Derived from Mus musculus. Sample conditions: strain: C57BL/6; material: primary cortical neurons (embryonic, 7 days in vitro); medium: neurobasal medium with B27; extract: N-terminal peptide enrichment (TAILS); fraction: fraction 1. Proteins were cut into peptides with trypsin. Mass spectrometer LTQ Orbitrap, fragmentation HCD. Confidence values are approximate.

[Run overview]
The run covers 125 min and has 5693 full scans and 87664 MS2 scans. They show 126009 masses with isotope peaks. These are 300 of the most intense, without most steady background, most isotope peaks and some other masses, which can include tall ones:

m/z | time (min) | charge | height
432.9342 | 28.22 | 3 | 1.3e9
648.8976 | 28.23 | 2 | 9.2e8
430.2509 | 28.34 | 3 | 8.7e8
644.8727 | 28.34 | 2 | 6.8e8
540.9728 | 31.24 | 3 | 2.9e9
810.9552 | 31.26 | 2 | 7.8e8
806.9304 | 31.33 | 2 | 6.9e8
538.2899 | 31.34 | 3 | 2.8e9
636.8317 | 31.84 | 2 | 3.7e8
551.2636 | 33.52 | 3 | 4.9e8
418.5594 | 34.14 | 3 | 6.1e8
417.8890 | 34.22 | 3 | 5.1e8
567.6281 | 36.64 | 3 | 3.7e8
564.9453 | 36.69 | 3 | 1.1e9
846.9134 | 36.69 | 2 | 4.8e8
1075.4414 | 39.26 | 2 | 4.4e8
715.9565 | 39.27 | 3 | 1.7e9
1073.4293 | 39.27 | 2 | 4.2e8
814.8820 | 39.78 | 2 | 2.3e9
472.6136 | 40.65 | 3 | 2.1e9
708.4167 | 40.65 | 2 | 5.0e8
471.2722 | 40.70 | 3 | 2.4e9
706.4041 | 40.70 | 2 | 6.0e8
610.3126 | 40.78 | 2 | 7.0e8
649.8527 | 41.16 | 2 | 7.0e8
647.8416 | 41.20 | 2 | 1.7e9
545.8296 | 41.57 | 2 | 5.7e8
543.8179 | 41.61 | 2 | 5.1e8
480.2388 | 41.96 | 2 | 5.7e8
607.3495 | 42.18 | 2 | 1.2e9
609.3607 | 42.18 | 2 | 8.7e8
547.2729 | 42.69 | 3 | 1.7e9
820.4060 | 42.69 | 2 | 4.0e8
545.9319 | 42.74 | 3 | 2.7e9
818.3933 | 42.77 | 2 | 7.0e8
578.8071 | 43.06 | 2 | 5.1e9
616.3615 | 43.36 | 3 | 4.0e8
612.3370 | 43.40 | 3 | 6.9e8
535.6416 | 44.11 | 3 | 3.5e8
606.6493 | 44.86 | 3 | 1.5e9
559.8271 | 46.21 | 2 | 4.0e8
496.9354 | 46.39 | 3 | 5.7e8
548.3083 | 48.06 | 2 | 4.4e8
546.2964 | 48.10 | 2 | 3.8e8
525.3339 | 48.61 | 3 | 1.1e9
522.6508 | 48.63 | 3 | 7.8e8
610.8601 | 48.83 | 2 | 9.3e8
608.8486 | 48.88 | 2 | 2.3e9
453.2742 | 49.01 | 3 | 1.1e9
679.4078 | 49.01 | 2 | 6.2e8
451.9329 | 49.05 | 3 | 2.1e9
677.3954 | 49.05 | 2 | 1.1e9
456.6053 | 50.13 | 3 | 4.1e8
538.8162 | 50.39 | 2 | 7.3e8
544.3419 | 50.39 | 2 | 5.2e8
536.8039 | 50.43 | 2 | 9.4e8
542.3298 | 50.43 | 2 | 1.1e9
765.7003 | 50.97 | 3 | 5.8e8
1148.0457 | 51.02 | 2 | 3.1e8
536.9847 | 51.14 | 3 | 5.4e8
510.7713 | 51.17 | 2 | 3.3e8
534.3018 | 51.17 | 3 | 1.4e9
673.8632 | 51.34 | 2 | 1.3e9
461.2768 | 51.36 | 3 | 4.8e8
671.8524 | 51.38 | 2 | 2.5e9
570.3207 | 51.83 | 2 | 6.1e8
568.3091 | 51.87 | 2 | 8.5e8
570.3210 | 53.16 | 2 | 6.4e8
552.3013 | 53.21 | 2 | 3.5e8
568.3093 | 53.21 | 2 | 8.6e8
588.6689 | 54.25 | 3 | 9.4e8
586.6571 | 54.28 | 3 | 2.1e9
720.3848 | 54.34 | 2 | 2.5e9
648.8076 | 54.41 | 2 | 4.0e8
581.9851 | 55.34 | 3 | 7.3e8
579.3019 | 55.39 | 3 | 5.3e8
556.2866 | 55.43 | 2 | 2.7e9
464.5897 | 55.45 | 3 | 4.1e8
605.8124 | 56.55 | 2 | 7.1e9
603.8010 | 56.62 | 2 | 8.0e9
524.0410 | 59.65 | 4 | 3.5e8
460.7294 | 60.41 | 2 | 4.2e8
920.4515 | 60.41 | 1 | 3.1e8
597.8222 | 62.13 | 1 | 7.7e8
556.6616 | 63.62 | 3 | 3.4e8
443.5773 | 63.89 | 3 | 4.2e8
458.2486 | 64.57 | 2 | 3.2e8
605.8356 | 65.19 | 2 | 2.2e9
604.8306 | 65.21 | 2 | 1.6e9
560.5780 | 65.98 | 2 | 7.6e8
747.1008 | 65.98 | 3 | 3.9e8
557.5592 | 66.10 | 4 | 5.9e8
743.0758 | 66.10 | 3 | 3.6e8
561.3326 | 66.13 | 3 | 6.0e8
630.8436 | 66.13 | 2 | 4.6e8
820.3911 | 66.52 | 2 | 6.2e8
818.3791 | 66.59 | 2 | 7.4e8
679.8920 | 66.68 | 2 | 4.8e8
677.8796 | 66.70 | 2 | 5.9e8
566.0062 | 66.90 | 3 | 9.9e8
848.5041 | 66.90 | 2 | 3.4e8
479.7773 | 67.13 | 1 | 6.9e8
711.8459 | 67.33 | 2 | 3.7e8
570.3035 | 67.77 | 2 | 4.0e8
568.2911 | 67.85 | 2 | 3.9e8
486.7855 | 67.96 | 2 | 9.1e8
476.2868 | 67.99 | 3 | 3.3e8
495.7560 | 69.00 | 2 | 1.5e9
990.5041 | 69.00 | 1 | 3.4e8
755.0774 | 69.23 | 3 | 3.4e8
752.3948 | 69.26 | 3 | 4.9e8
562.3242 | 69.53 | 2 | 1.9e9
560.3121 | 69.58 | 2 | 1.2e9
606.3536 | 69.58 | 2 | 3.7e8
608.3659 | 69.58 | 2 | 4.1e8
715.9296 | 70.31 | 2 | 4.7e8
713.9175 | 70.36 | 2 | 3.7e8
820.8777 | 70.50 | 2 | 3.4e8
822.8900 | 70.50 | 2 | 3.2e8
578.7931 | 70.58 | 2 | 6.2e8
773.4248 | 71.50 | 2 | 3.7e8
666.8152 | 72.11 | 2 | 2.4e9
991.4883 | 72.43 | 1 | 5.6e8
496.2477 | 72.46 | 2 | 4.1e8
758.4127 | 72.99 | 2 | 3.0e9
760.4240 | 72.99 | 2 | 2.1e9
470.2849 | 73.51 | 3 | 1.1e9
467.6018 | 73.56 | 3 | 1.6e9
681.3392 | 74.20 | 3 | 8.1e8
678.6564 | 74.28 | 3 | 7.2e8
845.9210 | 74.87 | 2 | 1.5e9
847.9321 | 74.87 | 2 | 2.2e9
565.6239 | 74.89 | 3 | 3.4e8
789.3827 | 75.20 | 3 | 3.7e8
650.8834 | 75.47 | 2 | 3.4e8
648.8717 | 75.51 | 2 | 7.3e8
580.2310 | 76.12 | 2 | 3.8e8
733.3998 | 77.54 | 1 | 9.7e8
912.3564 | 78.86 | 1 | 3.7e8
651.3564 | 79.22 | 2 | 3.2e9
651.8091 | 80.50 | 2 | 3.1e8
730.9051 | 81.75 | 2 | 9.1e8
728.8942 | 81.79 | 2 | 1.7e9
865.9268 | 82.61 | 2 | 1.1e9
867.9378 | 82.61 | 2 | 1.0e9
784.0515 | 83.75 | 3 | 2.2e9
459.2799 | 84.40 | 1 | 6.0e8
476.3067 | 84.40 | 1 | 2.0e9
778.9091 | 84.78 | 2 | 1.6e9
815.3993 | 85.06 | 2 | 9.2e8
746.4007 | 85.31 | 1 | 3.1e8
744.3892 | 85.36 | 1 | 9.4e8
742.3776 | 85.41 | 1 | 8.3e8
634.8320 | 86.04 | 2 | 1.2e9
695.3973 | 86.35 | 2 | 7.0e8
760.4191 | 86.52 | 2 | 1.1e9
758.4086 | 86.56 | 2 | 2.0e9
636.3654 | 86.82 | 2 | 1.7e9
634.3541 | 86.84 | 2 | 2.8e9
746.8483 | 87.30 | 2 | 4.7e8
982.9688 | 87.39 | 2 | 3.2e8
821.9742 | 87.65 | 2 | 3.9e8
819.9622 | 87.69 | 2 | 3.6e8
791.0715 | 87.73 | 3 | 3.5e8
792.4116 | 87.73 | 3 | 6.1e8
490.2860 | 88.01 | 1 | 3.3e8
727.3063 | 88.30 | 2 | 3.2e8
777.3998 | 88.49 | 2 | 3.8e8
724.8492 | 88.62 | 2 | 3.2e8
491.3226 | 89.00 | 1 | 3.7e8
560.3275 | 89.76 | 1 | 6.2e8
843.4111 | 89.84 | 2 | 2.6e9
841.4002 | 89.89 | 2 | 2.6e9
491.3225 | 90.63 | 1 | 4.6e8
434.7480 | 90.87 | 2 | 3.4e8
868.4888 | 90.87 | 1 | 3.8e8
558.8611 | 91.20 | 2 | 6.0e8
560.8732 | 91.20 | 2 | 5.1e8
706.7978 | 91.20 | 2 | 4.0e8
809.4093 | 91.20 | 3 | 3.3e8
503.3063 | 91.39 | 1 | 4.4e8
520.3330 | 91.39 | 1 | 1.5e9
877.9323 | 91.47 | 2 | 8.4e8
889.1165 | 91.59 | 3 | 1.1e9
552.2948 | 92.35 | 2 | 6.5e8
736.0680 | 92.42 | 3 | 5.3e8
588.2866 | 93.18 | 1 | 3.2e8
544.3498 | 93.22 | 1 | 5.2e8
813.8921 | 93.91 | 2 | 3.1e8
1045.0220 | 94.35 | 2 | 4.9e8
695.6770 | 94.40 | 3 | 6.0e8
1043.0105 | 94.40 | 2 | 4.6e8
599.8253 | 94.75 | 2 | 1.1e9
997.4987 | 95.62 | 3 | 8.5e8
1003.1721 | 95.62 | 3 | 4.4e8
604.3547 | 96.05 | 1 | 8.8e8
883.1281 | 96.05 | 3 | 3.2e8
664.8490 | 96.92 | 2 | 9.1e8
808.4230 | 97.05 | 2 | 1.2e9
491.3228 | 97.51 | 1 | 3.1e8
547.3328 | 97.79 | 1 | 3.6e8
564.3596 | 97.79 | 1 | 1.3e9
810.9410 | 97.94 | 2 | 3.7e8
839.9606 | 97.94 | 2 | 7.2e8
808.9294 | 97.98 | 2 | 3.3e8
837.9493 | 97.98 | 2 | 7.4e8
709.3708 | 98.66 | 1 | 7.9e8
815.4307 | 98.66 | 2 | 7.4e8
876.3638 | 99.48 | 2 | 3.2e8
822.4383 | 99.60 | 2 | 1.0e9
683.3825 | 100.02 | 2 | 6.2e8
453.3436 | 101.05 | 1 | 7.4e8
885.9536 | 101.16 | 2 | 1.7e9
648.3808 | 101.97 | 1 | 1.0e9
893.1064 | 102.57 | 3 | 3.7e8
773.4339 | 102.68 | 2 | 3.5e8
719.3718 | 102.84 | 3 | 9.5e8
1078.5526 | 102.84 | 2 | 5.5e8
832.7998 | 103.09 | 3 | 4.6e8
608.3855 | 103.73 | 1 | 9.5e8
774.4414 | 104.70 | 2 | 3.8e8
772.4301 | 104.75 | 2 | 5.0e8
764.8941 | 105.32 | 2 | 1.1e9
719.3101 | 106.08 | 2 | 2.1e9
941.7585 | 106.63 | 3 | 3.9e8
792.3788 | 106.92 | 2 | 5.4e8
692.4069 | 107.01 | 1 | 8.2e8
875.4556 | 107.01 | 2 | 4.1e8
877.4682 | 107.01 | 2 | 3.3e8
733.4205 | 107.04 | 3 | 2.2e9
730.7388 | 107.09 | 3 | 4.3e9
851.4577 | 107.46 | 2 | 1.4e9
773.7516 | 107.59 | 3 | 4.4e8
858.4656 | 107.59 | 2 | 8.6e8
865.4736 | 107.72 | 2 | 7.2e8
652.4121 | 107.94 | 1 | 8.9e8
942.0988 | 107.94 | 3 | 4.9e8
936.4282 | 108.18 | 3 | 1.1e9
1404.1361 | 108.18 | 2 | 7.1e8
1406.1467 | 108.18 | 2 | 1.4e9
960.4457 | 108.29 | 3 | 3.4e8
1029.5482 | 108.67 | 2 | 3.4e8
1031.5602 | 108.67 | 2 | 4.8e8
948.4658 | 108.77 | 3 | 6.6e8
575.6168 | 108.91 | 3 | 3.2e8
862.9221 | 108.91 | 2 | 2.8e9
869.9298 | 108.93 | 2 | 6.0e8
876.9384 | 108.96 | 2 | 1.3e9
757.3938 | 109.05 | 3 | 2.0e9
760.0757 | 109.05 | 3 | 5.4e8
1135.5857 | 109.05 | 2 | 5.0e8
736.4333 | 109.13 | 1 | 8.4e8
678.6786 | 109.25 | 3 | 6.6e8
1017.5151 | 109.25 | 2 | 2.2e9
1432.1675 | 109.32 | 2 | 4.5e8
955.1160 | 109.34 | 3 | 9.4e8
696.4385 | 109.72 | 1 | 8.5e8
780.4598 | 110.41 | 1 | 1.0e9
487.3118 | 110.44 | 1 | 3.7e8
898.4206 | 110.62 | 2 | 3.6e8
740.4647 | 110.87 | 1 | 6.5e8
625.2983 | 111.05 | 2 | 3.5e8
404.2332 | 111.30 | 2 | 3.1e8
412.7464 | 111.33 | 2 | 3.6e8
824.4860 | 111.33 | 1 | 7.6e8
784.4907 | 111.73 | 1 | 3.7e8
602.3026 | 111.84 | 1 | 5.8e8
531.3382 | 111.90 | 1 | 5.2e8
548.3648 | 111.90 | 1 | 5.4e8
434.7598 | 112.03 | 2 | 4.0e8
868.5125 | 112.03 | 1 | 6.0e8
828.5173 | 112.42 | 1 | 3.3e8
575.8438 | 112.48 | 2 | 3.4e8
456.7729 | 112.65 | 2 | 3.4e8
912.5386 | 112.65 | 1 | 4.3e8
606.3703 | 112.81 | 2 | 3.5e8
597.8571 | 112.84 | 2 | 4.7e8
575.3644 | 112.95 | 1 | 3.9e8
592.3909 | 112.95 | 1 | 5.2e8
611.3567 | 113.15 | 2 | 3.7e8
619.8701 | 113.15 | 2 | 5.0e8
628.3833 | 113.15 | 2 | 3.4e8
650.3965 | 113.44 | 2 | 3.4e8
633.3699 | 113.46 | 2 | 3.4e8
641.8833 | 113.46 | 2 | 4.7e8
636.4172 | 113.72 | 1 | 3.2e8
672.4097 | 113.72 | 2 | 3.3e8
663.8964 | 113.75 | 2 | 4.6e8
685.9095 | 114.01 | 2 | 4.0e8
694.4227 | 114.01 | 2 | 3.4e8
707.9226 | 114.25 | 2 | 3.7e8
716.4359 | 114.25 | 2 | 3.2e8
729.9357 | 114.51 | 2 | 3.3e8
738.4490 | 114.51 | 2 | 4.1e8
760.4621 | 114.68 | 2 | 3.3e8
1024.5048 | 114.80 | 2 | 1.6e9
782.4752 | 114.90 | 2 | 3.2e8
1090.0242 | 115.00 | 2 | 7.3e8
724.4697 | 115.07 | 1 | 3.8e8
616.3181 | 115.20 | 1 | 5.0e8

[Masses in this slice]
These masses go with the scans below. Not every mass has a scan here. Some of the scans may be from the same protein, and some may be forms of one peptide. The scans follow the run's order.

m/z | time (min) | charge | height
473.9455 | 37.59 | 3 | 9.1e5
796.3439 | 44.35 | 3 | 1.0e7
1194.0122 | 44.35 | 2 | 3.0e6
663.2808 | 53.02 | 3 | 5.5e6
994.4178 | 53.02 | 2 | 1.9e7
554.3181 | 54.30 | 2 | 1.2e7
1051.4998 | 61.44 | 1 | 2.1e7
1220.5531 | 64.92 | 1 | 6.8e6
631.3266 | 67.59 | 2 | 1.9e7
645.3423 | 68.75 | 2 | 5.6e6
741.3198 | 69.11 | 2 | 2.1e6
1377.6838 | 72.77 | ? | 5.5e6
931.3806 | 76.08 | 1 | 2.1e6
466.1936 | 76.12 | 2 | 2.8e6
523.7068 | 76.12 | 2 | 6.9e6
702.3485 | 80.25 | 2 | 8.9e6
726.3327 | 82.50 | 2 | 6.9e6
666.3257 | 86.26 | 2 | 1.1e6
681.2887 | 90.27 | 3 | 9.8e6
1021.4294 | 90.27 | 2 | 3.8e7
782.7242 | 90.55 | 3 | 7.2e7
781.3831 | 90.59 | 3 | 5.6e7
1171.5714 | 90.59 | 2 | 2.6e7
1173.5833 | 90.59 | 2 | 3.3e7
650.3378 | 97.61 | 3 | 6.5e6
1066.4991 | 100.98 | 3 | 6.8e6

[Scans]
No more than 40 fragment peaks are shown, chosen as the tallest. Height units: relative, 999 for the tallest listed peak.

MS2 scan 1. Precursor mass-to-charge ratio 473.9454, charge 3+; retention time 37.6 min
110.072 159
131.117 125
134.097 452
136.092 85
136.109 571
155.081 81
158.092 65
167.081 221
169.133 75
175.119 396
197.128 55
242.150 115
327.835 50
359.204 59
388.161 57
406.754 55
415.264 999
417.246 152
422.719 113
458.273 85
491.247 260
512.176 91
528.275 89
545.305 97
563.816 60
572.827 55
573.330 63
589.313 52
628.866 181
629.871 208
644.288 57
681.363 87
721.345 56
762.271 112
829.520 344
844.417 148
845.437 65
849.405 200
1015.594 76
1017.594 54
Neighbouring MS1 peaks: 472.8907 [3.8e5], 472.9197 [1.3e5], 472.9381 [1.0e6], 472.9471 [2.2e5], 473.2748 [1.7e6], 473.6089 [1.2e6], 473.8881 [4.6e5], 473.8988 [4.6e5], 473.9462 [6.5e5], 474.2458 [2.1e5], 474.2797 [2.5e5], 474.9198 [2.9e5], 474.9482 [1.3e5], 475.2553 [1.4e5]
Best candidate: (me2+4)-MLQADPNK(me2+4)VSPR
Confidence: 0.90
Runners-up: none
Assignments:
y7^2 415.264
a1 136.109
y1 175.119
y7 829.520
y11^2 628.866
int. LQ 242.150
y4 458.273
y9 1015.594
y1-17 158.092
y10-17^2 563.816
y3 359.204
y7-17^2 406.754

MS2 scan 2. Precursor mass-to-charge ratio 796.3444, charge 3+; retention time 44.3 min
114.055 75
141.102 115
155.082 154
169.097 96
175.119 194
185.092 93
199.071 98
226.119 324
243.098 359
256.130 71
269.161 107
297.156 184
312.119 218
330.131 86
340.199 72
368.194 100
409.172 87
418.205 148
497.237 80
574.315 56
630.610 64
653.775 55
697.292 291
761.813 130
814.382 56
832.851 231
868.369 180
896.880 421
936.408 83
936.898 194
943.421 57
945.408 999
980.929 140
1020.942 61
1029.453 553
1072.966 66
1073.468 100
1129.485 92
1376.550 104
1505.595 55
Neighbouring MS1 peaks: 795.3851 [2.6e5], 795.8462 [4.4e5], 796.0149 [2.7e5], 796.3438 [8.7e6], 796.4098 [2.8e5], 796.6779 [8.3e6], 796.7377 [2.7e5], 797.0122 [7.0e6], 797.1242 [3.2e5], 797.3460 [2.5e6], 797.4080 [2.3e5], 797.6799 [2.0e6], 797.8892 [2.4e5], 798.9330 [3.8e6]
Best candidate: (ac)-AESPAPGAAAESC(cam)GEEQERGGER
Confidence: 0.99
Runners-up: none
Assignments:
y18^2 945.408
y20^2 1029.453
y17^2 896.880
b2 243.098
int. APG 226.119
y12^2 697.292
y15^2 832.851
b3-18 312.119
y1 175.119
y18-17^2 936.898
int. APGA 297.156
y16^2 868.369
int. PG 155.082
y4 418.205
y19^2 980.929
y13^2 761.813
int. PA-28 141.102
y12-17 1376.550
y21^2 M+1 1073.468
int. PGAAA 368.194
int. PA 169.097
int. SP 185.092
y10-17 1129.485
b4-18 409.172
b3 330.131
y18-18^2 936.408
int. PGAAAE 497.237
b1 114.055
int. SPA 256.130
y21^2 1072.966
y20-17^2 1020.942
y8-17 943.421
y7-17 814.382
y13-17 1505.595
y11^2 653.775

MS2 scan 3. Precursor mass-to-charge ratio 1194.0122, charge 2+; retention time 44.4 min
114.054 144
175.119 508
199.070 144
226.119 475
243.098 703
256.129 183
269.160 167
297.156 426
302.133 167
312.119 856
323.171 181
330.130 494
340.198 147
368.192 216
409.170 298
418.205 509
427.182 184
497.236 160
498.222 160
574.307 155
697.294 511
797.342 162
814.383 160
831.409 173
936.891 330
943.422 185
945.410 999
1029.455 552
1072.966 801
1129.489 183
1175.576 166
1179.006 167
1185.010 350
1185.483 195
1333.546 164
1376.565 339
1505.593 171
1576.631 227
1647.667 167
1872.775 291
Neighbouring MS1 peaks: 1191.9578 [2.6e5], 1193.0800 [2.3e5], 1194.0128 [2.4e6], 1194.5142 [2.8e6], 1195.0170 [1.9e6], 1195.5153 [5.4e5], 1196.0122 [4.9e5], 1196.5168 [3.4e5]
Same neutral mass as scan 2, at another charge and at about the same time. The peaks in common include scan 2's b2, b3, y1, y4, y12^2, y18^2, y20^2 and y21^2.
Best candidate: (ac)-AESPAPGAAAESC(cam)GEEQERGGER
Confidence: 0.99
Runners-up: none
Assignments:
y18^2 945.410
b3-18 312.119
y21^2 1072.966
b2 243.098
y20^2 1029.455
y12^2 697.294
y4 418.205
y1 175.119
b3 330.130
int. APG 226.119
int. APGA 297.156
precursor-18^2 1185.010
y12-17 1376.565
y18-17^2 936.891
b4-18 409.170
y18-17 1872.775
y14-17 1576.631
int. PGAAA 368.192
y8-17 943.422
b4 427.182
y10-17 1129.489
int. SPA 256.129
int. PAPG 323.171
y7 831.409
y13-17 1505.593
y15-17 1647.667
a3 302.133
y14^2 797.342
y7-17 814.383
int. PGAAAE 497.236
b5 498.222
y5 574.307
b1 114.054

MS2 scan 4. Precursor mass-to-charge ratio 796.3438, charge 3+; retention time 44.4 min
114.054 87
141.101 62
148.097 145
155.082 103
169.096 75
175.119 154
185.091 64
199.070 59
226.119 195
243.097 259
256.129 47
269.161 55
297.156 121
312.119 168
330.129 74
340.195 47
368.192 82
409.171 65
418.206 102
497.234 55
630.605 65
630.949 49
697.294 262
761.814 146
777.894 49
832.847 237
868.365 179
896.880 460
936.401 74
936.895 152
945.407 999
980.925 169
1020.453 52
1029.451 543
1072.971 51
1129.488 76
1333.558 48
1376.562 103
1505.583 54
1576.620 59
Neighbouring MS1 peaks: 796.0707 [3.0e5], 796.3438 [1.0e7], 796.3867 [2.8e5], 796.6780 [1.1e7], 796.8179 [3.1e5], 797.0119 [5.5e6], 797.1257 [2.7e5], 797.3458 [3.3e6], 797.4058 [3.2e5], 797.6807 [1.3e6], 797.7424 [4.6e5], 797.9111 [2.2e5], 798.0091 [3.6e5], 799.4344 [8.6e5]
Same neutral mass as scan 3, at another charge and at about the same time. The peaks in common include that scan's b2, b3, y1, y4, y12^2, y18^2, y20^2 and y21^2.
Best candidate: (ac)-AESPAPGAAAESC(cam)GEEQERGGER
Confidence: 0.99
Runners-up: none
Assignments:
y18^2 945.407
y20^2 1029.451
y17^2 896.880
y12^2 697.294
b2 243.097
y15^2 832.847
int. APG 226.119
y16^2 868.365
y19^2 980.925
b3-18 312.119
y1 175.119
y18-17^2 936.895
y13^2 761.814
int. APGA 297.156
int. PG 155.082
y12-17 1376.562
y4 418.206
b1 114.054
int. PGAAA 368.192
y10-17 1129.488
int. PA 169.096
b3 330.129
y18-18^2 936.401
b4-18 409.171
int. SP 185.091
int. PA-28 141.101
y14-17 1576.620
int. PGAAAE 497.234
y13-17 1505.583
y20-18^2 1020.453
y21^2 1072.971
int. SPA 256.129

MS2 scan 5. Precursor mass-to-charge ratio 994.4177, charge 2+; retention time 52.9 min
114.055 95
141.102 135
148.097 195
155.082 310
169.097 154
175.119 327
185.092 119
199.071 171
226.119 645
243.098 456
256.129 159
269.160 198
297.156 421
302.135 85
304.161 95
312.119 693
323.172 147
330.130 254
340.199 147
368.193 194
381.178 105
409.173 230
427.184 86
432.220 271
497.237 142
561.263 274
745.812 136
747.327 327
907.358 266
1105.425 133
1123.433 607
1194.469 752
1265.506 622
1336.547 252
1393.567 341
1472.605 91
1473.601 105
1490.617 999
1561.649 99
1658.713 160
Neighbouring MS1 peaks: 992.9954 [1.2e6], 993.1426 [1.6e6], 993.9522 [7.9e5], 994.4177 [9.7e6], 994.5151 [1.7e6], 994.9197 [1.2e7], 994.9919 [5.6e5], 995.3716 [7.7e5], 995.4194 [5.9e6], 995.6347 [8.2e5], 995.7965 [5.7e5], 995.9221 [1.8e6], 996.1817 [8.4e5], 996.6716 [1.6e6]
Relative to scan 4, the neutral mass is about 399.19 Da lighter. Shared peaks include scan 4's b1, b2, b3 and y1. Shifted by that mass, divided by the ion's charge: that scan's y18^2 to 745.812 (y14^2 here).
Best candidate: (ac)-AESPAPGAAAESC(cam)GEEQER
Confidence: 0.99
Runners-up: none
Assignments:
y14 1490.617
y10 1194.469
b3-18 312.119
int. APG 226.119
y11 1265.506
y9 1123.433
b2 243.098
int. APGA 297.156
y13 1393.567
y1 175.119
y6 747.327
int. PG 155.082
y4 561.263
y3 432.220
y7 907.358
b3 330.130
y12 1336.547
b4-18 409.173
int. PGAAA 368.193
y16 1658.713
int. SPA 256.129
int. PA 169.097
int. PAPG 323.172
int. PGAAAE 497.237
y14^2 745.812
int. PA-28 141.102
y9-18 1105.425
int. SP 185.092
y14-17 1473.601
y15 1561.649
y2 304.161
b1 114.055
y14-18 1472.605
b4 427.184
a3 302.135

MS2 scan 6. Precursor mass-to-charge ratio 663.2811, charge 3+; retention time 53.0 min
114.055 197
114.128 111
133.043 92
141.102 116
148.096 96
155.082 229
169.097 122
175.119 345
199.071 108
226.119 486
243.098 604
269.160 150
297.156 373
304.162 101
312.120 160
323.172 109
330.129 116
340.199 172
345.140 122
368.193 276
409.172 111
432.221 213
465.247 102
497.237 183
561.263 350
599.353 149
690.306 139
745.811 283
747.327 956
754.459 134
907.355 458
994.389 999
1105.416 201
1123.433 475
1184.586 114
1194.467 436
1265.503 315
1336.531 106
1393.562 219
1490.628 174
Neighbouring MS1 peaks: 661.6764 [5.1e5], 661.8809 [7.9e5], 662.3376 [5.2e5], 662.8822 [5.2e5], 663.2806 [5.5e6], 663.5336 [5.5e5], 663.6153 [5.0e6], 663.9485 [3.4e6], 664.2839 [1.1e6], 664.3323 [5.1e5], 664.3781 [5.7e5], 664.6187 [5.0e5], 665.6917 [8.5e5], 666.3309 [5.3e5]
The same neutral mass as scan 5, in a different charge state and at about the same time. The peaks in common include that scan's y6, y7, y9, y10, y11, y13, y14 and y14^2.
Best candidate: (ac)-AESPAPGAAAESC(cam)GEEQER
Confidence: 0.99
Runners-up: none
Assignments:
y8 994.389
y6 747.327
b2 243.098
int. APG 226.119
y9 1123.433
y7 907.355
y10 1194.467
int. APGA 297.156
y4 561.263
y1 175.119
y11 1265.503
y14^2 745.811
int. PGAAA 368.193
int. PG 155.082
y13 1393.562
y3 432.221
y9-18 1105.416
b1 114.055
int. PGAAAE 497.237
y14 1490.628
b3-18 312.120
y5 690.306
int. PA 169.097
int. PA-28 141.102
b3 330.129
b4-18 409.172
int. PAPG 323.172
int. PAPGAA 465.247
y2 304.162
Imm-C(cam) 133.043

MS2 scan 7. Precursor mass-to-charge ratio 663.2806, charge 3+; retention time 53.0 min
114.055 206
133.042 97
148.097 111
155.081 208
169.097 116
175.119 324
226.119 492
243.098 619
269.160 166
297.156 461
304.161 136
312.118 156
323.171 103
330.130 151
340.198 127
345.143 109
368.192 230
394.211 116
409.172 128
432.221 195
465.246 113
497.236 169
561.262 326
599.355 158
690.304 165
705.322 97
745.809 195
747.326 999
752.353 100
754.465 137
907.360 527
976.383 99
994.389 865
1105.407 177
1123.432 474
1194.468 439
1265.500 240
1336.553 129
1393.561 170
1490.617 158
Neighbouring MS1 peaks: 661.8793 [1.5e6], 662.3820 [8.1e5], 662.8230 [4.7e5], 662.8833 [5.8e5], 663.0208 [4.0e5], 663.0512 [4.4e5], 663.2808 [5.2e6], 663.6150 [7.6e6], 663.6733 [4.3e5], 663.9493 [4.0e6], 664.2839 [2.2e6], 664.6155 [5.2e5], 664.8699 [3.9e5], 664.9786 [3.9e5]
The same neutral mass as scan 5, at another charge and at about the same time. Recurring here: scan 5's y7, y9, y10, y11, y12, y13, y14 and y14^2.
Best candidate: (ac)-AESPAPGAAAESC(cam)GEEQER
Confidence: 0.99
Runners-up: none
Assignments:
y6 747.326
y8 994.389
b2 243.098
y7 907.360
int. APG 226.119
y9 1123.432
int. APGA 297.156
y10 1194.468
y4 561.262
y1 175.119
y11 1265.500
int. PGAAA 368.192
int. PG 155.081
b1 114.055
y3 432.221
y14^2 745.809
y13 1393.561
int. PGAAAE 497.236
y5 690.304
y14 1490.617
b3-18 312.118
b3 330.130
y2 304.161
y12 1336.553
b4-18 409.172
int. PA 169.097
int. PAPGA 394.211
int. PAPGAA 465.246
int. PAPG 323.171
y8-18 976.383
Imm-C(cam) 133.042
b8-18 705.322

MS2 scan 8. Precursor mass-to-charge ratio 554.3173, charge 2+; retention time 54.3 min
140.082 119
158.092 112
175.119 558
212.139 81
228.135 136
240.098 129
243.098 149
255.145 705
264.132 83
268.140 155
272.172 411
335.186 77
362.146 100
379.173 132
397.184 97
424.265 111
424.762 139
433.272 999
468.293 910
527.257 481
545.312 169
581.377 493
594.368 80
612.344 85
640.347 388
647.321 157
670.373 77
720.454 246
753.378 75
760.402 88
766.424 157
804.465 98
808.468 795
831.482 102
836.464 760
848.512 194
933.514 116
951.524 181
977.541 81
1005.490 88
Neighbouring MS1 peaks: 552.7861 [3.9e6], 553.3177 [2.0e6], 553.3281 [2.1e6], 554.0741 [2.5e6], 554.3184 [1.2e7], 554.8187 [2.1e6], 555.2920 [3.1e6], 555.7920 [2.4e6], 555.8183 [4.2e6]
Best candidate: (ac)-AEQRLPVPR
Confidence: 0.99
Runners-up: none
Assignments:
y7^2 433.272
y4 468.293
a7 808.468
b7 836.464
y2-17 255.145
y1 175.119
y5 581.377
b4 527.257
y2 272.172
b5 640.347
y6-17 720.454
y7-17 848.512
precursor-18^2 545.312
b2 243.098
y7-17^2 424.762
b8 933.514
y1-17 158.092
a5 612.344
b4^2 264.132

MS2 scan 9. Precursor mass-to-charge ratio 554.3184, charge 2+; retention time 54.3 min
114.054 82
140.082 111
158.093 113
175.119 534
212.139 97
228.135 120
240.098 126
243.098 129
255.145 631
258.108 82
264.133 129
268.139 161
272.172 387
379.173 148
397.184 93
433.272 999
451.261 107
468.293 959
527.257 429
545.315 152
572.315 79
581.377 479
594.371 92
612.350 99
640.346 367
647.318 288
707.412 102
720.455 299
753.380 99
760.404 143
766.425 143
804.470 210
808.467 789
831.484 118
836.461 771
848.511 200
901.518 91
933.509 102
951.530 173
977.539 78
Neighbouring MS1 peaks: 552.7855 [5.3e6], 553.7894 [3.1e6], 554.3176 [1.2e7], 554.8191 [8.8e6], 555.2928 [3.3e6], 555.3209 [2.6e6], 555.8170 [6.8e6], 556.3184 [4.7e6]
The same precursor as scan 8 and at about the same time. The peaks in common include scan 8's b5, b7, b8, y1, y2, y4, y5 and y7^2.
Best candidate: (ac)-AEQRLPVPR
Confidence: 0.99
Runners-up: none
Assignments:
y7^2 433.272
y4 468.293
a7 808.467
b7 836.461
y2-17 255.145
y1 175.119
y5 581.377
b4 527.257
y2 272.172
b5 640.346
y6-17 720.455
y7-17 848.511
precursor-18^2 545.315
b2 243.098
b4^2 264.133
int. EQ-18 240.098
y1-17 158.093
y4-17 451.261
b8 933.509
a5 612.350
int. EQ 258.108
b1 114.054

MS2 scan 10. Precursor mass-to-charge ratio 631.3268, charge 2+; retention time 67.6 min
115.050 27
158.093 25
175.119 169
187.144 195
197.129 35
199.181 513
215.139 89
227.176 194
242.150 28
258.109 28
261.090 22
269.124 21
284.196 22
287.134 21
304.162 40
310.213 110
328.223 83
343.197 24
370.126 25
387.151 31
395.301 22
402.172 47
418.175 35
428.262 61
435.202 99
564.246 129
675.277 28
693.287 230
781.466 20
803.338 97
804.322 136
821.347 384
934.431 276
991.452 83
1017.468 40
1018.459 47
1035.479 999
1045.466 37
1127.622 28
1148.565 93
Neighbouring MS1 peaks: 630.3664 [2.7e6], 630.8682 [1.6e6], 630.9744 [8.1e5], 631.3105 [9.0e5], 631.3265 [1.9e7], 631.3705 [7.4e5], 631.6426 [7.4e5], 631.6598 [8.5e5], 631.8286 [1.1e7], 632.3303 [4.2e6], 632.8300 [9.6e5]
Best candidate: IITLQEEMER
Confidence: 0.99
Runners-up: none
Assignments:
y8 1035.479
a2 199.181
y6 821.347
y7 934.431
y5 693.287
int. IT-28 187.144
b2 227.176
y1 175.119
y6-17 804.322
y4 564.246
b3-18 310.213
y3 435.202
y6-18 803.338
y9 1148.565
int. IT 215.139
b3 328.223
y8-17 1018.459
y6-18^2 402.172
y2 304.162
y8-18 1017.468
y3-17 418.175
int. IT-18 197.129
int. QEE 387.151
int. LQ 242.150
int. QE 258.109
y5-18 675.277
y1-17 158.093
int. TLQ 343.197
int. EM 261.090
y2-17 287.134

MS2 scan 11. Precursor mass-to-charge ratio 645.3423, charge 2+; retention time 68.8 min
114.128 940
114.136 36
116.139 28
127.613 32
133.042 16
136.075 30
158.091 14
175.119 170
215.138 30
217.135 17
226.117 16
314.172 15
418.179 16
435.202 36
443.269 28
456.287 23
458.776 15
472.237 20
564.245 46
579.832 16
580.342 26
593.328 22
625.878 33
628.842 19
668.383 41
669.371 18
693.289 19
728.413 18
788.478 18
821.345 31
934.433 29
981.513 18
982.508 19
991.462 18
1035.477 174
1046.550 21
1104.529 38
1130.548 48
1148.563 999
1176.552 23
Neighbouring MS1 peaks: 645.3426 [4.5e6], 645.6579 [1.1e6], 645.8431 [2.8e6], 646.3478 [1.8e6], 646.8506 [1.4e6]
Against scan 10, the neutral mass is about 28.03 Da heavier. The peaks in common include scan 10's y1, y3, y4, y5, y6, y7, y8 and y9.
Best candidate: (me2)-IITLQEEMER
Confidence: 0.90
Runners-up: none
Assignments:
y9 1148.563
a1 114.128
y8 1035.477
y1 175.119
y9-18 1130.548
y4 564.245
y3 435.202
y6 821.345
int. IT 215.138
y7 934.433
int. TLQE 472.237
y5 693.289
y3-17 418.179
y1-17 158.091

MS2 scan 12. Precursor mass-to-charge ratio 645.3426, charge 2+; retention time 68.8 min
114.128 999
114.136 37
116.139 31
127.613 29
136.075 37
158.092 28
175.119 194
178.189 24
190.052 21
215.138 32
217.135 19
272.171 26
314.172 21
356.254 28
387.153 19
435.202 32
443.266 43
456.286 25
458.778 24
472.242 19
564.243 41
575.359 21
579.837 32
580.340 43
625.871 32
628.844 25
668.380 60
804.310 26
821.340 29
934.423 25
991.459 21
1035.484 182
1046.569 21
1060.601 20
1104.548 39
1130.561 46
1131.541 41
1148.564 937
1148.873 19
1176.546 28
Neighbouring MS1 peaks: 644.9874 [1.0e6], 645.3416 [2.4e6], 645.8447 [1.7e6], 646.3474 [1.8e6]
Same precursor as scan 11 and at about the same time. The peaks in common include scan 11's y1, y3, y4, y6, y7, y8 and y9.
Best candidate: (me2)-IITLQEEMER
Confidence: 0.90
Runners-up: none
Assignments:
a1 114.128
y9 1148.564
y1 175.119
y8 1035.484
y9-18 1130.561
y4 564.243
y9-17 1131.541
y3 435.202
int. IT 215.138
y6 821.340
y1-17 158.092
b3 356.254
y6-17 804.310
y7 934.423
int. QEE 387.153
int. TLQE 472.242

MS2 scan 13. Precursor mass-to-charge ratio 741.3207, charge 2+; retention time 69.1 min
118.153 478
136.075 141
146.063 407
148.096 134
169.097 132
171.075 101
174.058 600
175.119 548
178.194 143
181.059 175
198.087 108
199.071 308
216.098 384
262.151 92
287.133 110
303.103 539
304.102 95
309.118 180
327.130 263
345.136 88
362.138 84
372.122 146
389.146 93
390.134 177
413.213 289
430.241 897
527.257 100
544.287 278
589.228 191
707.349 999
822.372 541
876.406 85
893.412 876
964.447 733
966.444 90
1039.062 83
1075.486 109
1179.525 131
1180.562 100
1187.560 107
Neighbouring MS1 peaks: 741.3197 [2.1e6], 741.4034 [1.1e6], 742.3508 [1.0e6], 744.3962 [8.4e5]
Best candidate: (ac)-MESQAADYNPASR
Confidence: 0.99
Runners-up: none
Assignments:
y6 707.349
y4 430.241
y8 893.412
y9 964.447
b1 174.058
y1 175.119
y7 822.372
b2 303.103
a1 146.063
int. SQ 216.098
y4-17 413.213
y5 544.287
b5 589.228
b3 390.134
b3-18 372.122
Imm-Y 136.075
int. PA 169.097
y11 1179.525
int. SQA 287.133
y10-17 1075.486
int. SQ-18 198.087
y5-17 527.257
y2 262.151
a3 362.138

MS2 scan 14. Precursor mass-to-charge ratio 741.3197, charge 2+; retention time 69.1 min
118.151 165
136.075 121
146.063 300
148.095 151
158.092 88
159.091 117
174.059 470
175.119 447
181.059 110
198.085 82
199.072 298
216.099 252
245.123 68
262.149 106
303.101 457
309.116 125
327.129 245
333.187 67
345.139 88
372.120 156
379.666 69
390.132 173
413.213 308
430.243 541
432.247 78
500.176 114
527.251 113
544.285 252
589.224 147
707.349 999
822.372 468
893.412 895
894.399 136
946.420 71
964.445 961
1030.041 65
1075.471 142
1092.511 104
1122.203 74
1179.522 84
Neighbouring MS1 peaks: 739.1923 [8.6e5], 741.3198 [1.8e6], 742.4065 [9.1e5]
The same precursor as scan 13 and at about the same time. Shared peaks include scan 13's y2, y4, y5, y6, y7, y8, y9 and y11.
Best candidate: (ac)-MESQAADYNPASR
Confidence: 0.99
Runners-up: none
Assignments:
y6 707.349
y9 964.445
y8 893.412
y4 430.243
b1 174.059
y7 822.372
b2 303.101
y1 175.119
y4-17 413.213
a1 146.063
y5 544.285
int. SQ 216.099
int. ESQ-18 327.129
b3 390.132
b3-18 372.120
b5 589.224
y10-17 1075.471
Imm-Y 136.075
b4-18 500.176
y5-17 527.251
y2 262.149
y10 1092.511
y1-17 158.092
int. ESQ 345.139
y11 1179.522
y9-18 946.420
y2-17 245.123
y3 333.187

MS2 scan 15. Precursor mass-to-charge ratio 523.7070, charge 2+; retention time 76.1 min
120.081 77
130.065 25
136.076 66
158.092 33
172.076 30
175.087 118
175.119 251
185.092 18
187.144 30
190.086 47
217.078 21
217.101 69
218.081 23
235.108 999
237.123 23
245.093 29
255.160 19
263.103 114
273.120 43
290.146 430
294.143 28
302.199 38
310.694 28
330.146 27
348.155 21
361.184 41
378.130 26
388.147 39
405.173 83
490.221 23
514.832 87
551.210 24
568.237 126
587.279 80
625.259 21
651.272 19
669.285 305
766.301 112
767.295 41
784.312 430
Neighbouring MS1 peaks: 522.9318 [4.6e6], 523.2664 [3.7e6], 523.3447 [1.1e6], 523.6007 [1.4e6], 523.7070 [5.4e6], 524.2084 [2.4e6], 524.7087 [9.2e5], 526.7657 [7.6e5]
Best candidate: DFDTYDDR
Confidence: 0.99
Runners-up: none
Assignments:
a2 235.108
y2 290.146
y6 784.312
y5 669.285
y1 175.119
y4 568.237
b2 263.103
y6-18 766.301
y3 405.173
Imm-F 120.081
Imm-Y 136.076
y2-17 273.120
y3-17 388.147
y1-17 158.092
b2-18 245.093
b3 378.130
y4-17 551.210
y5-18 651.272

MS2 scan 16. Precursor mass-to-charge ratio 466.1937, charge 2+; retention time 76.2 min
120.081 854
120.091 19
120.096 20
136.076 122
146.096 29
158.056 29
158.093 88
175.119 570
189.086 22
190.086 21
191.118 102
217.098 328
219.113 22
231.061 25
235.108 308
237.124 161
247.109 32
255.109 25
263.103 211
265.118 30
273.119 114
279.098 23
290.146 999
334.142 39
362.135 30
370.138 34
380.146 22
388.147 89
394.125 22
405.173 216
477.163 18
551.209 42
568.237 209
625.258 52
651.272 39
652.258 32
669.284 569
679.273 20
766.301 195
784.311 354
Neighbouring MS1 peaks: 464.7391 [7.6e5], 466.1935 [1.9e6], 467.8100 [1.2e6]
Compared with scan 15, the neutral mass is about 115.03 Da lighter. The two peak together, so the shorter may have broken off the longer in the ion source. Shared peaks include that scan's y1, y2, y3, y4, y5 and y6. Moved by the same mass: that scan's b3 to 263.103 (b2 here).
Best candidate: FDTYDDR
Confidence: 0.99
Runners-up: none
Assignments:
y2 290.146
Imm-F 120.081
y1 175.119
y5 669.284
y6 784.311
a2 235.108
y3 405.173
b2 263.103
y4 568.237
y6-18 766.301
int. TY-28 237.124
Imm-Y 136.076
y2-17 273.119
y3-17 388.147
y1-17 158.093
y4-17 551.209
y5-18 651.272
int. TY-18 247.109
y5-17 652.258
int. DTY-18 362.135
int. TY 265.118
int. DD 231.061
int. YD 279.098
int. YDD 394.125
int. DTY 380.146

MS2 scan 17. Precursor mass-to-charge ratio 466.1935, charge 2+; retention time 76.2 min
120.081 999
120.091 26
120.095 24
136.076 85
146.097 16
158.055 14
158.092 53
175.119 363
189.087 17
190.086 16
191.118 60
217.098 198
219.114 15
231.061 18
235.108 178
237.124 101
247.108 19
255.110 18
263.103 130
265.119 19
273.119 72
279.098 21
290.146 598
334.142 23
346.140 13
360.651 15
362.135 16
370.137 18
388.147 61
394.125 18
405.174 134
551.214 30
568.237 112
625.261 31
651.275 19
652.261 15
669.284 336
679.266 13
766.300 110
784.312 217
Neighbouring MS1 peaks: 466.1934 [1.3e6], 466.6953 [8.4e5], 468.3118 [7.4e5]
Same precursor as scan 16 and at about the same time. The peaks in common include scan 16's b2, y1, y2, y3, y4, y5 and y6.
Best candidate: FDTYDDR
Confidence: 0.99
Runners-up: none
Assignments:
Imm-F 120.081
y2 290.146
y1 175.119
y5 669.284
y6 784.312
a2 235.108
y3 405.174
b2 263.103
y4 568.237
y6-18 766.300
int. TY-28 237.124
Imm-Y 136.076
y2-17 273.119
y3-17 388.147
y1-17 158.092
y4-17 551.214
int. YD 279.098
int. TY-18 247.108
int. TY 265.119
y5-18 651.275
int. DD 231.061
int. YDD 394.125
y5-17 652.261
b3-18 346.140

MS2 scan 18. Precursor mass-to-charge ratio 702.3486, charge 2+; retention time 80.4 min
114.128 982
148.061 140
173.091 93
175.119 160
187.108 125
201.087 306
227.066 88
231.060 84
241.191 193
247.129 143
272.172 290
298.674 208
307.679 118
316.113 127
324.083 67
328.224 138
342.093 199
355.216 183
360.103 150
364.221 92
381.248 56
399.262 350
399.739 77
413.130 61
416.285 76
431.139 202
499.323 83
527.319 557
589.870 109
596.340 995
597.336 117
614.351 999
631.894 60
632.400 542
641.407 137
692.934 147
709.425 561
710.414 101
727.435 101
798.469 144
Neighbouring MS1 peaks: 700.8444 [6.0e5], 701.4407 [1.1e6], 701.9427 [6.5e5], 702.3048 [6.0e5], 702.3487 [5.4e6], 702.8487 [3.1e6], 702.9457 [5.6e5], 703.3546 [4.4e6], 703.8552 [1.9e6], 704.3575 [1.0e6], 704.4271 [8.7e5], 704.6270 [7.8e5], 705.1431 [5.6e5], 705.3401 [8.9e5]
Best candidate: (me2)-IVSAQSLAEDDVE
Confidence: 0.90
Runners-up: none
Assignments:
b6 614.351
b6-18 596.340
a1 114.128
b7-18 709.425
b5 527.319
b4 399.262
int. AE 201.087
int. AEDD 431.139
int. EDD-18 342.093
b2 241.191
int. EDD 360.103
b8 798.469
y2 247.129
y1 148.061
b3 328.224
int. AED 316.113
int. VS 187.108
b7-17 710.414
b7 727.435
int. AE-28 173.091
int. DD 231.060
a5 499.323
b4-18 381.248

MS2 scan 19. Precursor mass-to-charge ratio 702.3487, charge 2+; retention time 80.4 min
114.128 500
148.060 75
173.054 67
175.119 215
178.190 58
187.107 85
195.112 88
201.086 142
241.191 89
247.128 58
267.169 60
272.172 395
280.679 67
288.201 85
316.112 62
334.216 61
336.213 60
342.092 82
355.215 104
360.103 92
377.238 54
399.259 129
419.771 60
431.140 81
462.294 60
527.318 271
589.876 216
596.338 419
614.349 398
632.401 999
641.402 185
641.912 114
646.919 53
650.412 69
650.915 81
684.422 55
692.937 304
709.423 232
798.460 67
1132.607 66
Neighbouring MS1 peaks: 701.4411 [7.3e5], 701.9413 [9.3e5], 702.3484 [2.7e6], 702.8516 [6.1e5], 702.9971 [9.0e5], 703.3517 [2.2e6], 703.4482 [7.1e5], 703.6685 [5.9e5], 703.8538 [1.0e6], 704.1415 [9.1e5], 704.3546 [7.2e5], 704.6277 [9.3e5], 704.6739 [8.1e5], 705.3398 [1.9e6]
The same precursor as scan 18 and at about the same time. The peaks in common include scan 18's b2, b4, b5, b6, b8, y1 and y2.
Best candidate: (me2)-IVSAQSLAEDDVE
Confidence: 0.90
Runners-up: none
Assignments:
a1 114.128
b6-18 596.338
b6 614.349
b5 527.318
b7-18 709.423
b4 399.259
int. EDD 360.103
b2 241.191
int. EDD-18 342.092
int. AEDD 431.140
y1 148.060
b8 798.460
int. AED 316.112
y2 247.128

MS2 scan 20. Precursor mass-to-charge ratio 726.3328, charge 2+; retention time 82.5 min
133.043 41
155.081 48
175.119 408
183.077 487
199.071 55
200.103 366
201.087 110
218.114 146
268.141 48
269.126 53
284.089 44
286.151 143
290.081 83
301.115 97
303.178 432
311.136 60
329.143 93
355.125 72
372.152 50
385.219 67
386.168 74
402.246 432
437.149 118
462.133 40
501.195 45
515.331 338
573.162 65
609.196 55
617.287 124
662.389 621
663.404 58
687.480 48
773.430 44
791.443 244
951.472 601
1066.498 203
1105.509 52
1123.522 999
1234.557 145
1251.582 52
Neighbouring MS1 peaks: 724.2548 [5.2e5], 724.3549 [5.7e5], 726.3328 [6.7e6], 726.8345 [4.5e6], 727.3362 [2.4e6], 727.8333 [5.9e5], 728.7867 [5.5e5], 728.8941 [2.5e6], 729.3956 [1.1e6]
Best candidate: (ac)-SAQGDC(cam)EFLVQR
Confidence: 0.99
Runners-up: none
Assignments:
y9 1123.522
y7 951.472
b2-18 183.077
y3 402.246
y2 303.178
y1 175.119
int. AQ 200.103
y4 515.331
y6 791.443
y8 1066.498
y10-17 1234.557
y2-17 286.151
y10-18^2 617.287
int. C(cam)EF 437.149
b2 201.087
int. QGD 301.115
b3 329.143
int. C(cam)E 290.081
b4 386.168
y3-17 385.219
b3-18 311.136
y9-18 1105.509
y10 1251.582
int. AQGD 372.152
b5 501.195
y6-18 773.430
Imm-C(cam) 133.043

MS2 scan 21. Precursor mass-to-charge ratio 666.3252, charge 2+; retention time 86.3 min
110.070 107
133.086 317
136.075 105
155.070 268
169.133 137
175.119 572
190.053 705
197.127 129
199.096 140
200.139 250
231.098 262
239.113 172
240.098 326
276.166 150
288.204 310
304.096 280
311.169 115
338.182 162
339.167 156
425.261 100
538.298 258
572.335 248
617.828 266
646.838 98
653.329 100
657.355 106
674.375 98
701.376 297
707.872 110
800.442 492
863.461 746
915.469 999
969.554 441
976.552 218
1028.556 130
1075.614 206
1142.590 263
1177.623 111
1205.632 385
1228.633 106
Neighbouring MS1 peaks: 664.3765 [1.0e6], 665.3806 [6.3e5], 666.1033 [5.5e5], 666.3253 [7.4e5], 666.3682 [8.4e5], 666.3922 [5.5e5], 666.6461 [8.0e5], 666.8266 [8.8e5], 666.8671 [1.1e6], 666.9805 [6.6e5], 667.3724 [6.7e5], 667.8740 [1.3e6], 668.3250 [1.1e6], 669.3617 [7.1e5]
Best candidate: (ac)-M(ox)NIDVEFHIR
Confidence: 0.99
Runners-up: none
Assignments:
y7 915.469
b1 190.053
y1 175.119
y6 800.442
b2-64 240.098
y2 288.204
y5 701.376
b2 304.096
y9 1142.590
y4 572.335
y8 1028.556
Imm-H 110.070
y3 425.261

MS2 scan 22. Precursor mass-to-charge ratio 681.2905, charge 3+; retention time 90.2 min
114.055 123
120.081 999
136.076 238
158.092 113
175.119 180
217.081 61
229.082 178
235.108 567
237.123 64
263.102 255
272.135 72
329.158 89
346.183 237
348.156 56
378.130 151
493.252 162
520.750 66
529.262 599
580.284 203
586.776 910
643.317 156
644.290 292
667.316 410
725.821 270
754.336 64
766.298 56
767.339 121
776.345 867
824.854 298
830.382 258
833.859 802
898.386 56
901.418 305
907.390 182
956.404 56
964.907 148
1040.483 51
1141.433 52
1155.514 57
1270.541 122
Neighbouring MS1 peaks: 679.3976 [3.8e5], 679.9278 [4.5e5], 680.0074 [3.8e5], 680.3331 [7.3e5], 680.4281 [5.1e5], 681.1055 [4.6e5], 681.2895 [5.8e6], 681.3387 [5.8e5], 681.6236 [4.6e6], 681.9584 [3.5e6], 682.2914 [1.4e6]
Best candidate: (ac)-ADFDTYDDRAYSSFGGGR
Confidence: 0.99
Runners-up: none
Assignments:
Imm-F 120.081
y11^2 586.776
y14^2 776.345
y15^2 833.859
y10^2 529.262
int. AY 235.108
y7 667.316
y9 901.418
y15-18^2 824.854
y12^2 644.290
y13^2 725.821
y8 830.382
int. DF 263.102
Imm-Y 136.076
y4 346.183
y6 580.284
y16^2 907.390
y1 175.119
b2 229.082
y5 493.252
int. DFD 378.130
y17^2 964.907
b1 114.055
y12-17 1270.541
y14-18^2 767.339
y1-17 158.092
y4-17 329.158
y3-17 272.135
y10-17^2 520.750
int. DT 217.081
y11-17 1155.514
a3 348.156
b13-18^2 766.298
y16-18^2 898.386
b9 1141.433
y10-17 1040.483

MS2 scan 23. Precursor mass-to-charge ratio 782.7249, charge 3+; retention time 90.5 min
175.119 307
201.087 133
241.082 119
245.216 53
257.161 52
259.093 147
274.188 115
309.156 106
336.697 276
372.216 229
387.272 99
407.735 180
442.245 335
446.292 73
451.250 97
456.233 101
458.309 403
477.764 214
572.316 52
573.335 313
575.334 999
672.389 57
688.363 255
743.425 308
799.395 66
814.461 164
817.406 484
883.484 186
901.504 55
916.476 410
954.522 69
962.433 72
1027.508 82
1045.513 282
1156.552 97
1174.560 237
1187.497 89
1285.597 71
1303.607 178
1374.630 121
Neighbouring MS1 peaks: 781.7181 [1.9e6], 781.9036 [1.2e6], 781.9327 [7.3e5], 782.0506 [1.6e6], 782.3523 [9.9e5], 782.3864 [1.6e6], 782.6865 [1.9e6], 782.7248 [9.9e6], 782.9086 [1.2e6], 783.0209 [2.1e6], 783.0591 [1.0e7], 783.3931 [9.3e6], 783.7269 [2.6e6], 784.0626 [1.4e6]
Best candidate: (me2+4)-VLSNEPAASAAEEEVEDDALVR
Confidence: 0.90
Runners-up: none
Assignments:
b5 575.334
y7 817.406
y8 916.476
y4 458.309
y5 573.335
b7 743.425
y1 175.119
y9 1045.513
y6 688.363
y10 1174.560
b9-18 883.484
y11 1303.607
b8 814.461
int. EE 259.093
int. AE 201.087
y12 1374.630
int. EE-18 241.082
y2 274.188
y3 387.272
y10-18 1156.552
y9-18 1027.508
b4 446.292
y11-18 1285.597
b10-18 954.522
y7-18 799.395
b6 672.389
b2 245.216
y2-17 257.161

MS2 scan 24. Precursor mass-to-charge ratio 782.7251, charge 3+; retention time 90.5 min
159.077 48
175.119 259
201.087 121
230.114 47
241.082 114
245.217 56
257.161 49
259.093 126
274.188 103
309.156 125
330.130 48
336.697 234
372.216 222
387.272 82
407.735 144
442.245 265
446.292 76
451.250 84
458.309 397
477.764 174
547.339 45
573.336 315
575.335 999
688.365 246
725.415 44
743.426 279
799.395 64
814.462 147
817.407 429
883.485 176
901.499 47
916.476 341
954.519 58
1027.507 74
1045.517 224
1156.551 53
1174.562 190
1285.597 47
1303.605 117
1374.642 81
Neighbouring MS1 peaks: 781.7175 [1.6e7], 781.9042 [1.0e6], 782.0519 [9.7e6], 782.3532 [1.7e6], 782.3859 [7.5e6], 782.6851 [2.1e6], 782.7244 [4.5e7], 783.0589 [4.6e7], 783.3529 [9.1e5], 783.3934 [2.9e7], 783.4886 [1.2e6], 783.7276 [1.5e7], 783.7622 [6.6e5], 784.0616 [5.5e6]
The same precursor as scan 23 and at about the same time. The peaks in common include scan 23's y5, y6, y7, y8, y9, y10, y11 and y12.
Best candidate: (me2+4)-VLSNEPAASAAEEEVEDDALVR
Confidence: 0.90
Runners-up: none
Assignments:
b5 575.335
y7 817.407
y4 458.309
y8 916.476
y5 573.336
b7 743.426
y1 175.119
y6 688.365
y9 1045.517
y10 1174.562
b9-18 883.485
b8 814.462
int. EE 259.093
int. AE 201.087
y11 1303.605
int. EE-18 241.082
y2 274.188
y3 387.272
y12 1374.642
b4 446.292
y9-18 1027.507
y7-18 799.395
b10-18 954.519
b2 245.217
y10-18 1156.551
y2-17 257.161
int. AS 159.077
int. AEE 330.130
b9 901.499
y11-18 1285.597
int. AAS 230.114
a5 547.339
b7-18 725.415

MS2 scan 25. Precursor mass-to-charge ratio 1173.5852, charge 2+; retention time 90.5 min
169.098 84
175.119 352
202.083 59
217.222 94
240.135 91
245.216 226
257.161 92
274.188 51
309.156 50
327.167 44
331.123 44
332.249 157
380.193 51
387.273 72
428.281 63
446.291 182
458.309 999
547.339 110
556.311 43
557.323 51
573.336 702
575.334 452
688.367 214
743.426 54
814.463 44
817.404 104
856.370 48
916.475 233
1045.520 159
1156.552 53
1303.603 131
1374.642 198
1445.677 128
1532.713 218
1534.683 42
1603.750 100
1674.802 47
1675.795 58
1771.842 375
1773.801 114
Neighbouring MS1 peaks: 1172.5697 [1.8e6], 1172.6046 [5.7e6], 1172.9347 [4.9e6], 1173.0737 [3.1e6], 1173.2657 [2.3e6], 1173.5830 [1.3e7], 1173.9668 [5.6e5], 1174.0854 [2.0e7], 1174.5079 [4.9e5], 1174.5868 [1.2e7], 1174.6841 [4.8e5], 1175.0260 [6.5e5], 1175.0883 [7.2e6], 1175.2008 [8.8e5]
Same neutral mass as scan 24, in a different charge state and at about the same time. Shared peaks include scan 24's y4, y5, y6, y7, y8, y9, y11 and y12.
Best candidate: (me2+4)-VLSNEPAASAAEEEVEDDALVR
Confidence: 0.90
Runners-up: none
Assignments:
y4 458.309
y5 573.336
b5 575.334
y17 1771.842
y1 175.119
y8 916.475
b2 245.216
y14 1532.713
y6 688.367
y12 1374.642
b4 446.291
y9 1045.520
b3 332.249
y11 1303.603
y13 1445.677
a5 547.339
y7 817.404
y15 1603.750
a2 217.222
y2-17 257.161
int. PAA 240.135
int. PA 169.098
y3 387.273
b4-18 428.281
int. SN 202.083
b7 743.426
y10-18 1156.552
b5-18 557.323
y2 274.188
int. SNE 331.123
int. PAAS 327.167
b8 814.463
y5-17 556.311

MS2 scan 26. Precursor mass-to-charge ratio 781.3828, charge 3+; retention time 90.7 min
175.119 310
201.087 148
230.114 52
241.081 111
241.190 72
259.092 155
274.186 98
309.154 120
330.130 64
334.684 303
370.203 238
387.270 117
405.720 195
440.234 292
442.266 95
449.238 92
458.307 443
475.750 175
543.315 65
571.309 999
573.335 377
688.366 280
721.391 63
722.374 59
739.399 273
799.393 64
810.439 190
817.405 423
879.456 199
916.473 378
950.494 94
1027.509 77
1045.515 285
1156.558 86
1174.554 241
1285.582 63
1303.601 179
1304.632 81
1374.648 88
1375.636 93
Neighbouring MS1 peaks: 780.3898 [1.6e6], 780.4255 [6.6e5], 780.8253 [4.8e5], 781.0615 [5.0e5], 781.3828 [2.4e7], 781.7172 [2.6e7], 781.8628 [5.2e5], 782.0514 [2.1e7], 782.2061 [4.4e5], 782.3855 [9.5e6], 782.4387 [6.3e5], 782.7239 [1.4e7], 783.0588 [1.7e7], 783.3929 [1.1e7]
Against scan 23, this peptide measures about 4.03 Da lighter. Shared peaks include scan 23's y5, y6, y7, y8, y9, y10, y11 and y12. Shifted by that mass: scan 23's b2 to 241.190, b4 to 442.266, b5 to 571.309, b7 to 739.399, b8 to 810.439.
Best candidate: (me2)-VLSNEPAASAAEEEVEDDALVR
Confidence: 0.90
Runners-up: none
Assignments:
b5 571.309
y4 458.307
y7 817.405
y8 916.473
y5 573.335
y1 175.119
y9 1045.515
y6 688.366
b7 739.399
y10 1174.554
b9-18 879.456
b8 810.439
y11 1303.601
int. EE 259.092
int. AE 201.087
y3 387.270
int. EE-18 241.081
y2 274.186
b4 442.266
b10-18 950.494
y12 1374.648
y10-18 1156.558
y9-18 1027.509
b2 241.190
a5 543.315
int. AEE 330.130
y7-18 799.393
b7-18 721.391
y11-18 1285.582
b7-17 722.374
int. AAS 230.114

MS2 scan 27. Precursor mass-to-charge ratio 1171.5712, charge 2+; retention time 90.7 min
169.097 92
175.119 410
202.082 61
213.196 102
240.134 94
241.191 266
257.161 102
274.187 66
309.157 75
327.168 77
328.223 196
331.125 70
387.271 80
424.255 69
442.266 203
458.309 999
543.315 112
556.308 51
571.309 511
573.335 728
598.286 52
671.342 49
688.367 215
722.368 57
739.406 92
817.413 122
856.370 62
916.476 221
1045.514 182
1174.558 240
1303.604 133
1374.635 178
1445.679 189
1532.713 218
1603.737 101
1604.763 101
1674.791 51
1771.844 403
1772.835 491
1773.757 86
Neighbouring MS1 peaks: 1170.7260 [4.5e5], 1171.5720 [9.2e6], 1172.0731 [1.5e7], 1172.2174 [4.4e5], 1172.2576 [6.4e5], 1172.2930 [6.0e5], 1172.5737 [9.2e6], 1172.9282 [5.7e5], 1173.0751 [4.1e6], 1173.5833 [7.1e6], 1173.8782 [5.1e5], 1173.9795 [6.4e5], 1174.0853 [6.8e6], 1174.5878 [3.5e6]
Same neutral mass as scan 26, at another charge and at about the same time. The peaks in common include that scan's y5, y6, y7, y8, y9, y10, y11 and y12.
Best candidate: (me2)-VLSNEPAASAAEEEVEDDALVR
Confidence: 0.90
Runners-up: none
Assignments:
y4 458.309
y5 573.335
b5 571.309
y17 M+1 1772.835
y1 175.119
y17 1771.844
b2 241.191
y10 1174.558
y8 916.476
y14 1532.713
y6 688.367
b4 442.266
b3 328.223
y13 1445.679
y9 1045.514
y12 1374.635
y11 1303.604
y7 817.413
a5 543.315
a2 213.196
y2-17 257.161
y15 1603.737
int. PAA 240.134
int. PA 169.097
b7 739.406
y3 387.271
int. PAAS 327.168
int. SNE 331.125
b4-18 424.255
y2 274.187
int. SN 202.082
b7-17 722.368
y16 1674.791
y5-17 556.308
y6-17 671.342

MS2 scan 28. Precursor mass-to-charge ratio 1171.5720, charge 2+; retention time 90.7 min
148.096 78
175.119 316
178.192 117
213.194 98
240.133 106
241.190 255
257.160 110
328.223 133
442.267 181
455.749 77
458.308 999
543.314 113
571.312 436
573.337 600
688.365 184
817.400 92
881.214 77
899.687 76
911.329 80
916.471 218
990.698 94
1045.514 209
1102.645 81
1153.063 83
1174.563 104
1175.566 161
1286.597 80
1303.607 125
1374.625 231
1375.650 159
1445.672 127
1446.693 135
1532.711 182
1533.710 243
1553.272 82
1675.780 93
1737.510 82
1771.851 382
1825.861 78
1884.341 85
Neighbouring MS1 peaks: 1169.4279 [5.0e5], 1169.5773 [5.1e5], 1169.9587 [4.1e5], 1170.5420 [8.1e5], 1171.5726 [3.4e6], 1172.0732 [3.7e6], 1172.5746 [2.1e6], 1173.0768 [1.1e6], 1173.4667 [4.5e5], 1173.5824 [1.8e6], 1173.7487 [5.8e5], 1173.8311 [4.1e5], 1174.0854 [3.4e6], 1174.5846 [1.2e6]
The same precursor as scan 27 and at about the same time. Recurring here: that scan's y8, y9, y10, y11, y12, y13, y14 and y17.
Best candidate: (me2)-VLSNEPAASAAEEEVEDDALVR
Confidence: 0.90
Runners-up: none
Assignments:
y4 458.308
y5 573.337
b5 571.312
y17 1771.851
y1 175.119
b2 241.190
y14 M+1 1533.710
y12 1374.625
y8 916.471
y9 1045.514
y6 688.365
y14 1532.711
b4 442.267
b3 328.223
y13 1445.672
y11 1303.607
a5 543.314
y2-17 257.160
int. PAA 240.133
y10 1174.563
a2 213.194
y7 817.400
y11-17 1286.597

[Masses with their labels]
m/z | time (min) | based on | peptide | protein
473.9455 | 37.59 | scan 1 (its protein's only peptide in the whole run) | (me2+4)-MLQADPNK(me2+4)VSPR | Rtcb (rests on one peptide)
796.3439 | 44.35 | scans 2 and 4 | (ac)-AESPAPGAAAESC(cam)GEEQERGGER | Rufy3 (or a close relative)
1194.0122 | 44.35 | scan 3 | (ac)-AESPAPGAAAESC(cam)GEEQERGGER | Rufy3 (or a close relative)
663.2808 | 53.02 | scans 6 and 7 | (ac)-AESPAPGAAAESC(cam)GEEQER | Rufy3 (or a close relative)
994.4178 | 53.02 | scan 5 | (ac)-AESPAPGAAAESC(cam)GEEQER | Rufy3 (or a close relative)
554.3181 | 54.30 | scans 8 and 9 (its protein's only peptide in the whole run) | (ac)-AEQRLPVPR | Tyw5 (rests on one peptide)
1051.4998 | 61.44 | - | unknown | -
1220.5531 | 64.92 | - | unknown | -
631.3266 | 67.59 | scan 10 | IITLQEEMER | Rufy3 (or a close relative)
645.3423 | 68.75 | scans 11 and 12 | (me2)-IITLQEEMER | Rufy3 (or a close relative)
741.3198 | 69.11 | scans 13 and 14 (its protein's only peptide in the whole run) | (ac)-MESQAADYNPASR | Pigb (rests on one peptide)
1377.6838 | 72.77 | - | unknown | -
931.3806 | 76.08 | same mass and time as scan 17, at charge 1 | FDTYDDR | Eif4h
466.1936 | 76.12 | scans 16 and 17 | FDTYDDR | Eif4h
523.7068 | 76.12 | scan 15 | DFDTYDDR | Eif4h
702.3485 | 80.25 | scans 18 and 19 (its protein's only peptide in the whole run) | (me2)-IVSAQSLAEDDVE | Tomm20 (rests on one peptide)
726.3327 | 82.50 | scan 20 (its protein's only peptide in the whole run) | (ac)-SAQGDC(cam)EFLVQR | Ints10 (rests on one peptide)
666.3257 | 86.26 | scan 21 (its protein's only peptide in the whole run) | (ac)-M(ox)NIDVEFHIR | Fam91a1 (rests on one peptide)
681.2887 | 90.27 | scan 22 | (ac)-ADFDTYDDRAYSSFGGGR | Eif4h
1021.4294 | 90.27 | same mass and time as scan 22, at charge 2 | (ac)-ADFDTYDDRAYSSFGGGR | Eif4h
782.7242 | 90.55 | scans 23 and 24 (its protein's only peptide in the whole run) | (me2+4)-VLSNEPAASAAEEEVEDDALVR | Tbcd (rests on one peptide)
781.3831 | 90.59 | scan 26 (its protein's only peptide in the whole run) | (me2)-VLSNEPAASAAEEEVEDDALVR | Tbcd (rests on one peptide)
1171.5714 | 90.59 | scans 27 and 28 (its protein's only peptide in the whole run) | (me2)-VLSNEPAASAAEEEVEDDALVR | Tbcd (rests on one peptide)
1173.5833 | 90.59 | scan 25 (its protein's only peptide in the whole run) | (me2+4)-VLSNEPAASAAEEEVEDDALVR | Tbcd (rests on one peptide)
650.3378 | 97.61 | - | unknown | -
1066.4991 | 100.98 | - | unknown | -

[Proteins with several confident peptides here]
- Scans 2, 3, 4, 5, 6, 7, 10, 11 and 12: 3 peptides of Isoform 2 of Protein RUFY3 (Rufy3, Q9D394-2). These scans cover residues 2-24 and 356-365 of its 665 residues. Each could also come from a close relative.
- Scans 15, 16, 17 and 22: 3 peptides of Eukaryotic translation initiation factor 4H (Eif4h, Q9WUK2). These scans cover residues 2-19 of its 248 residues.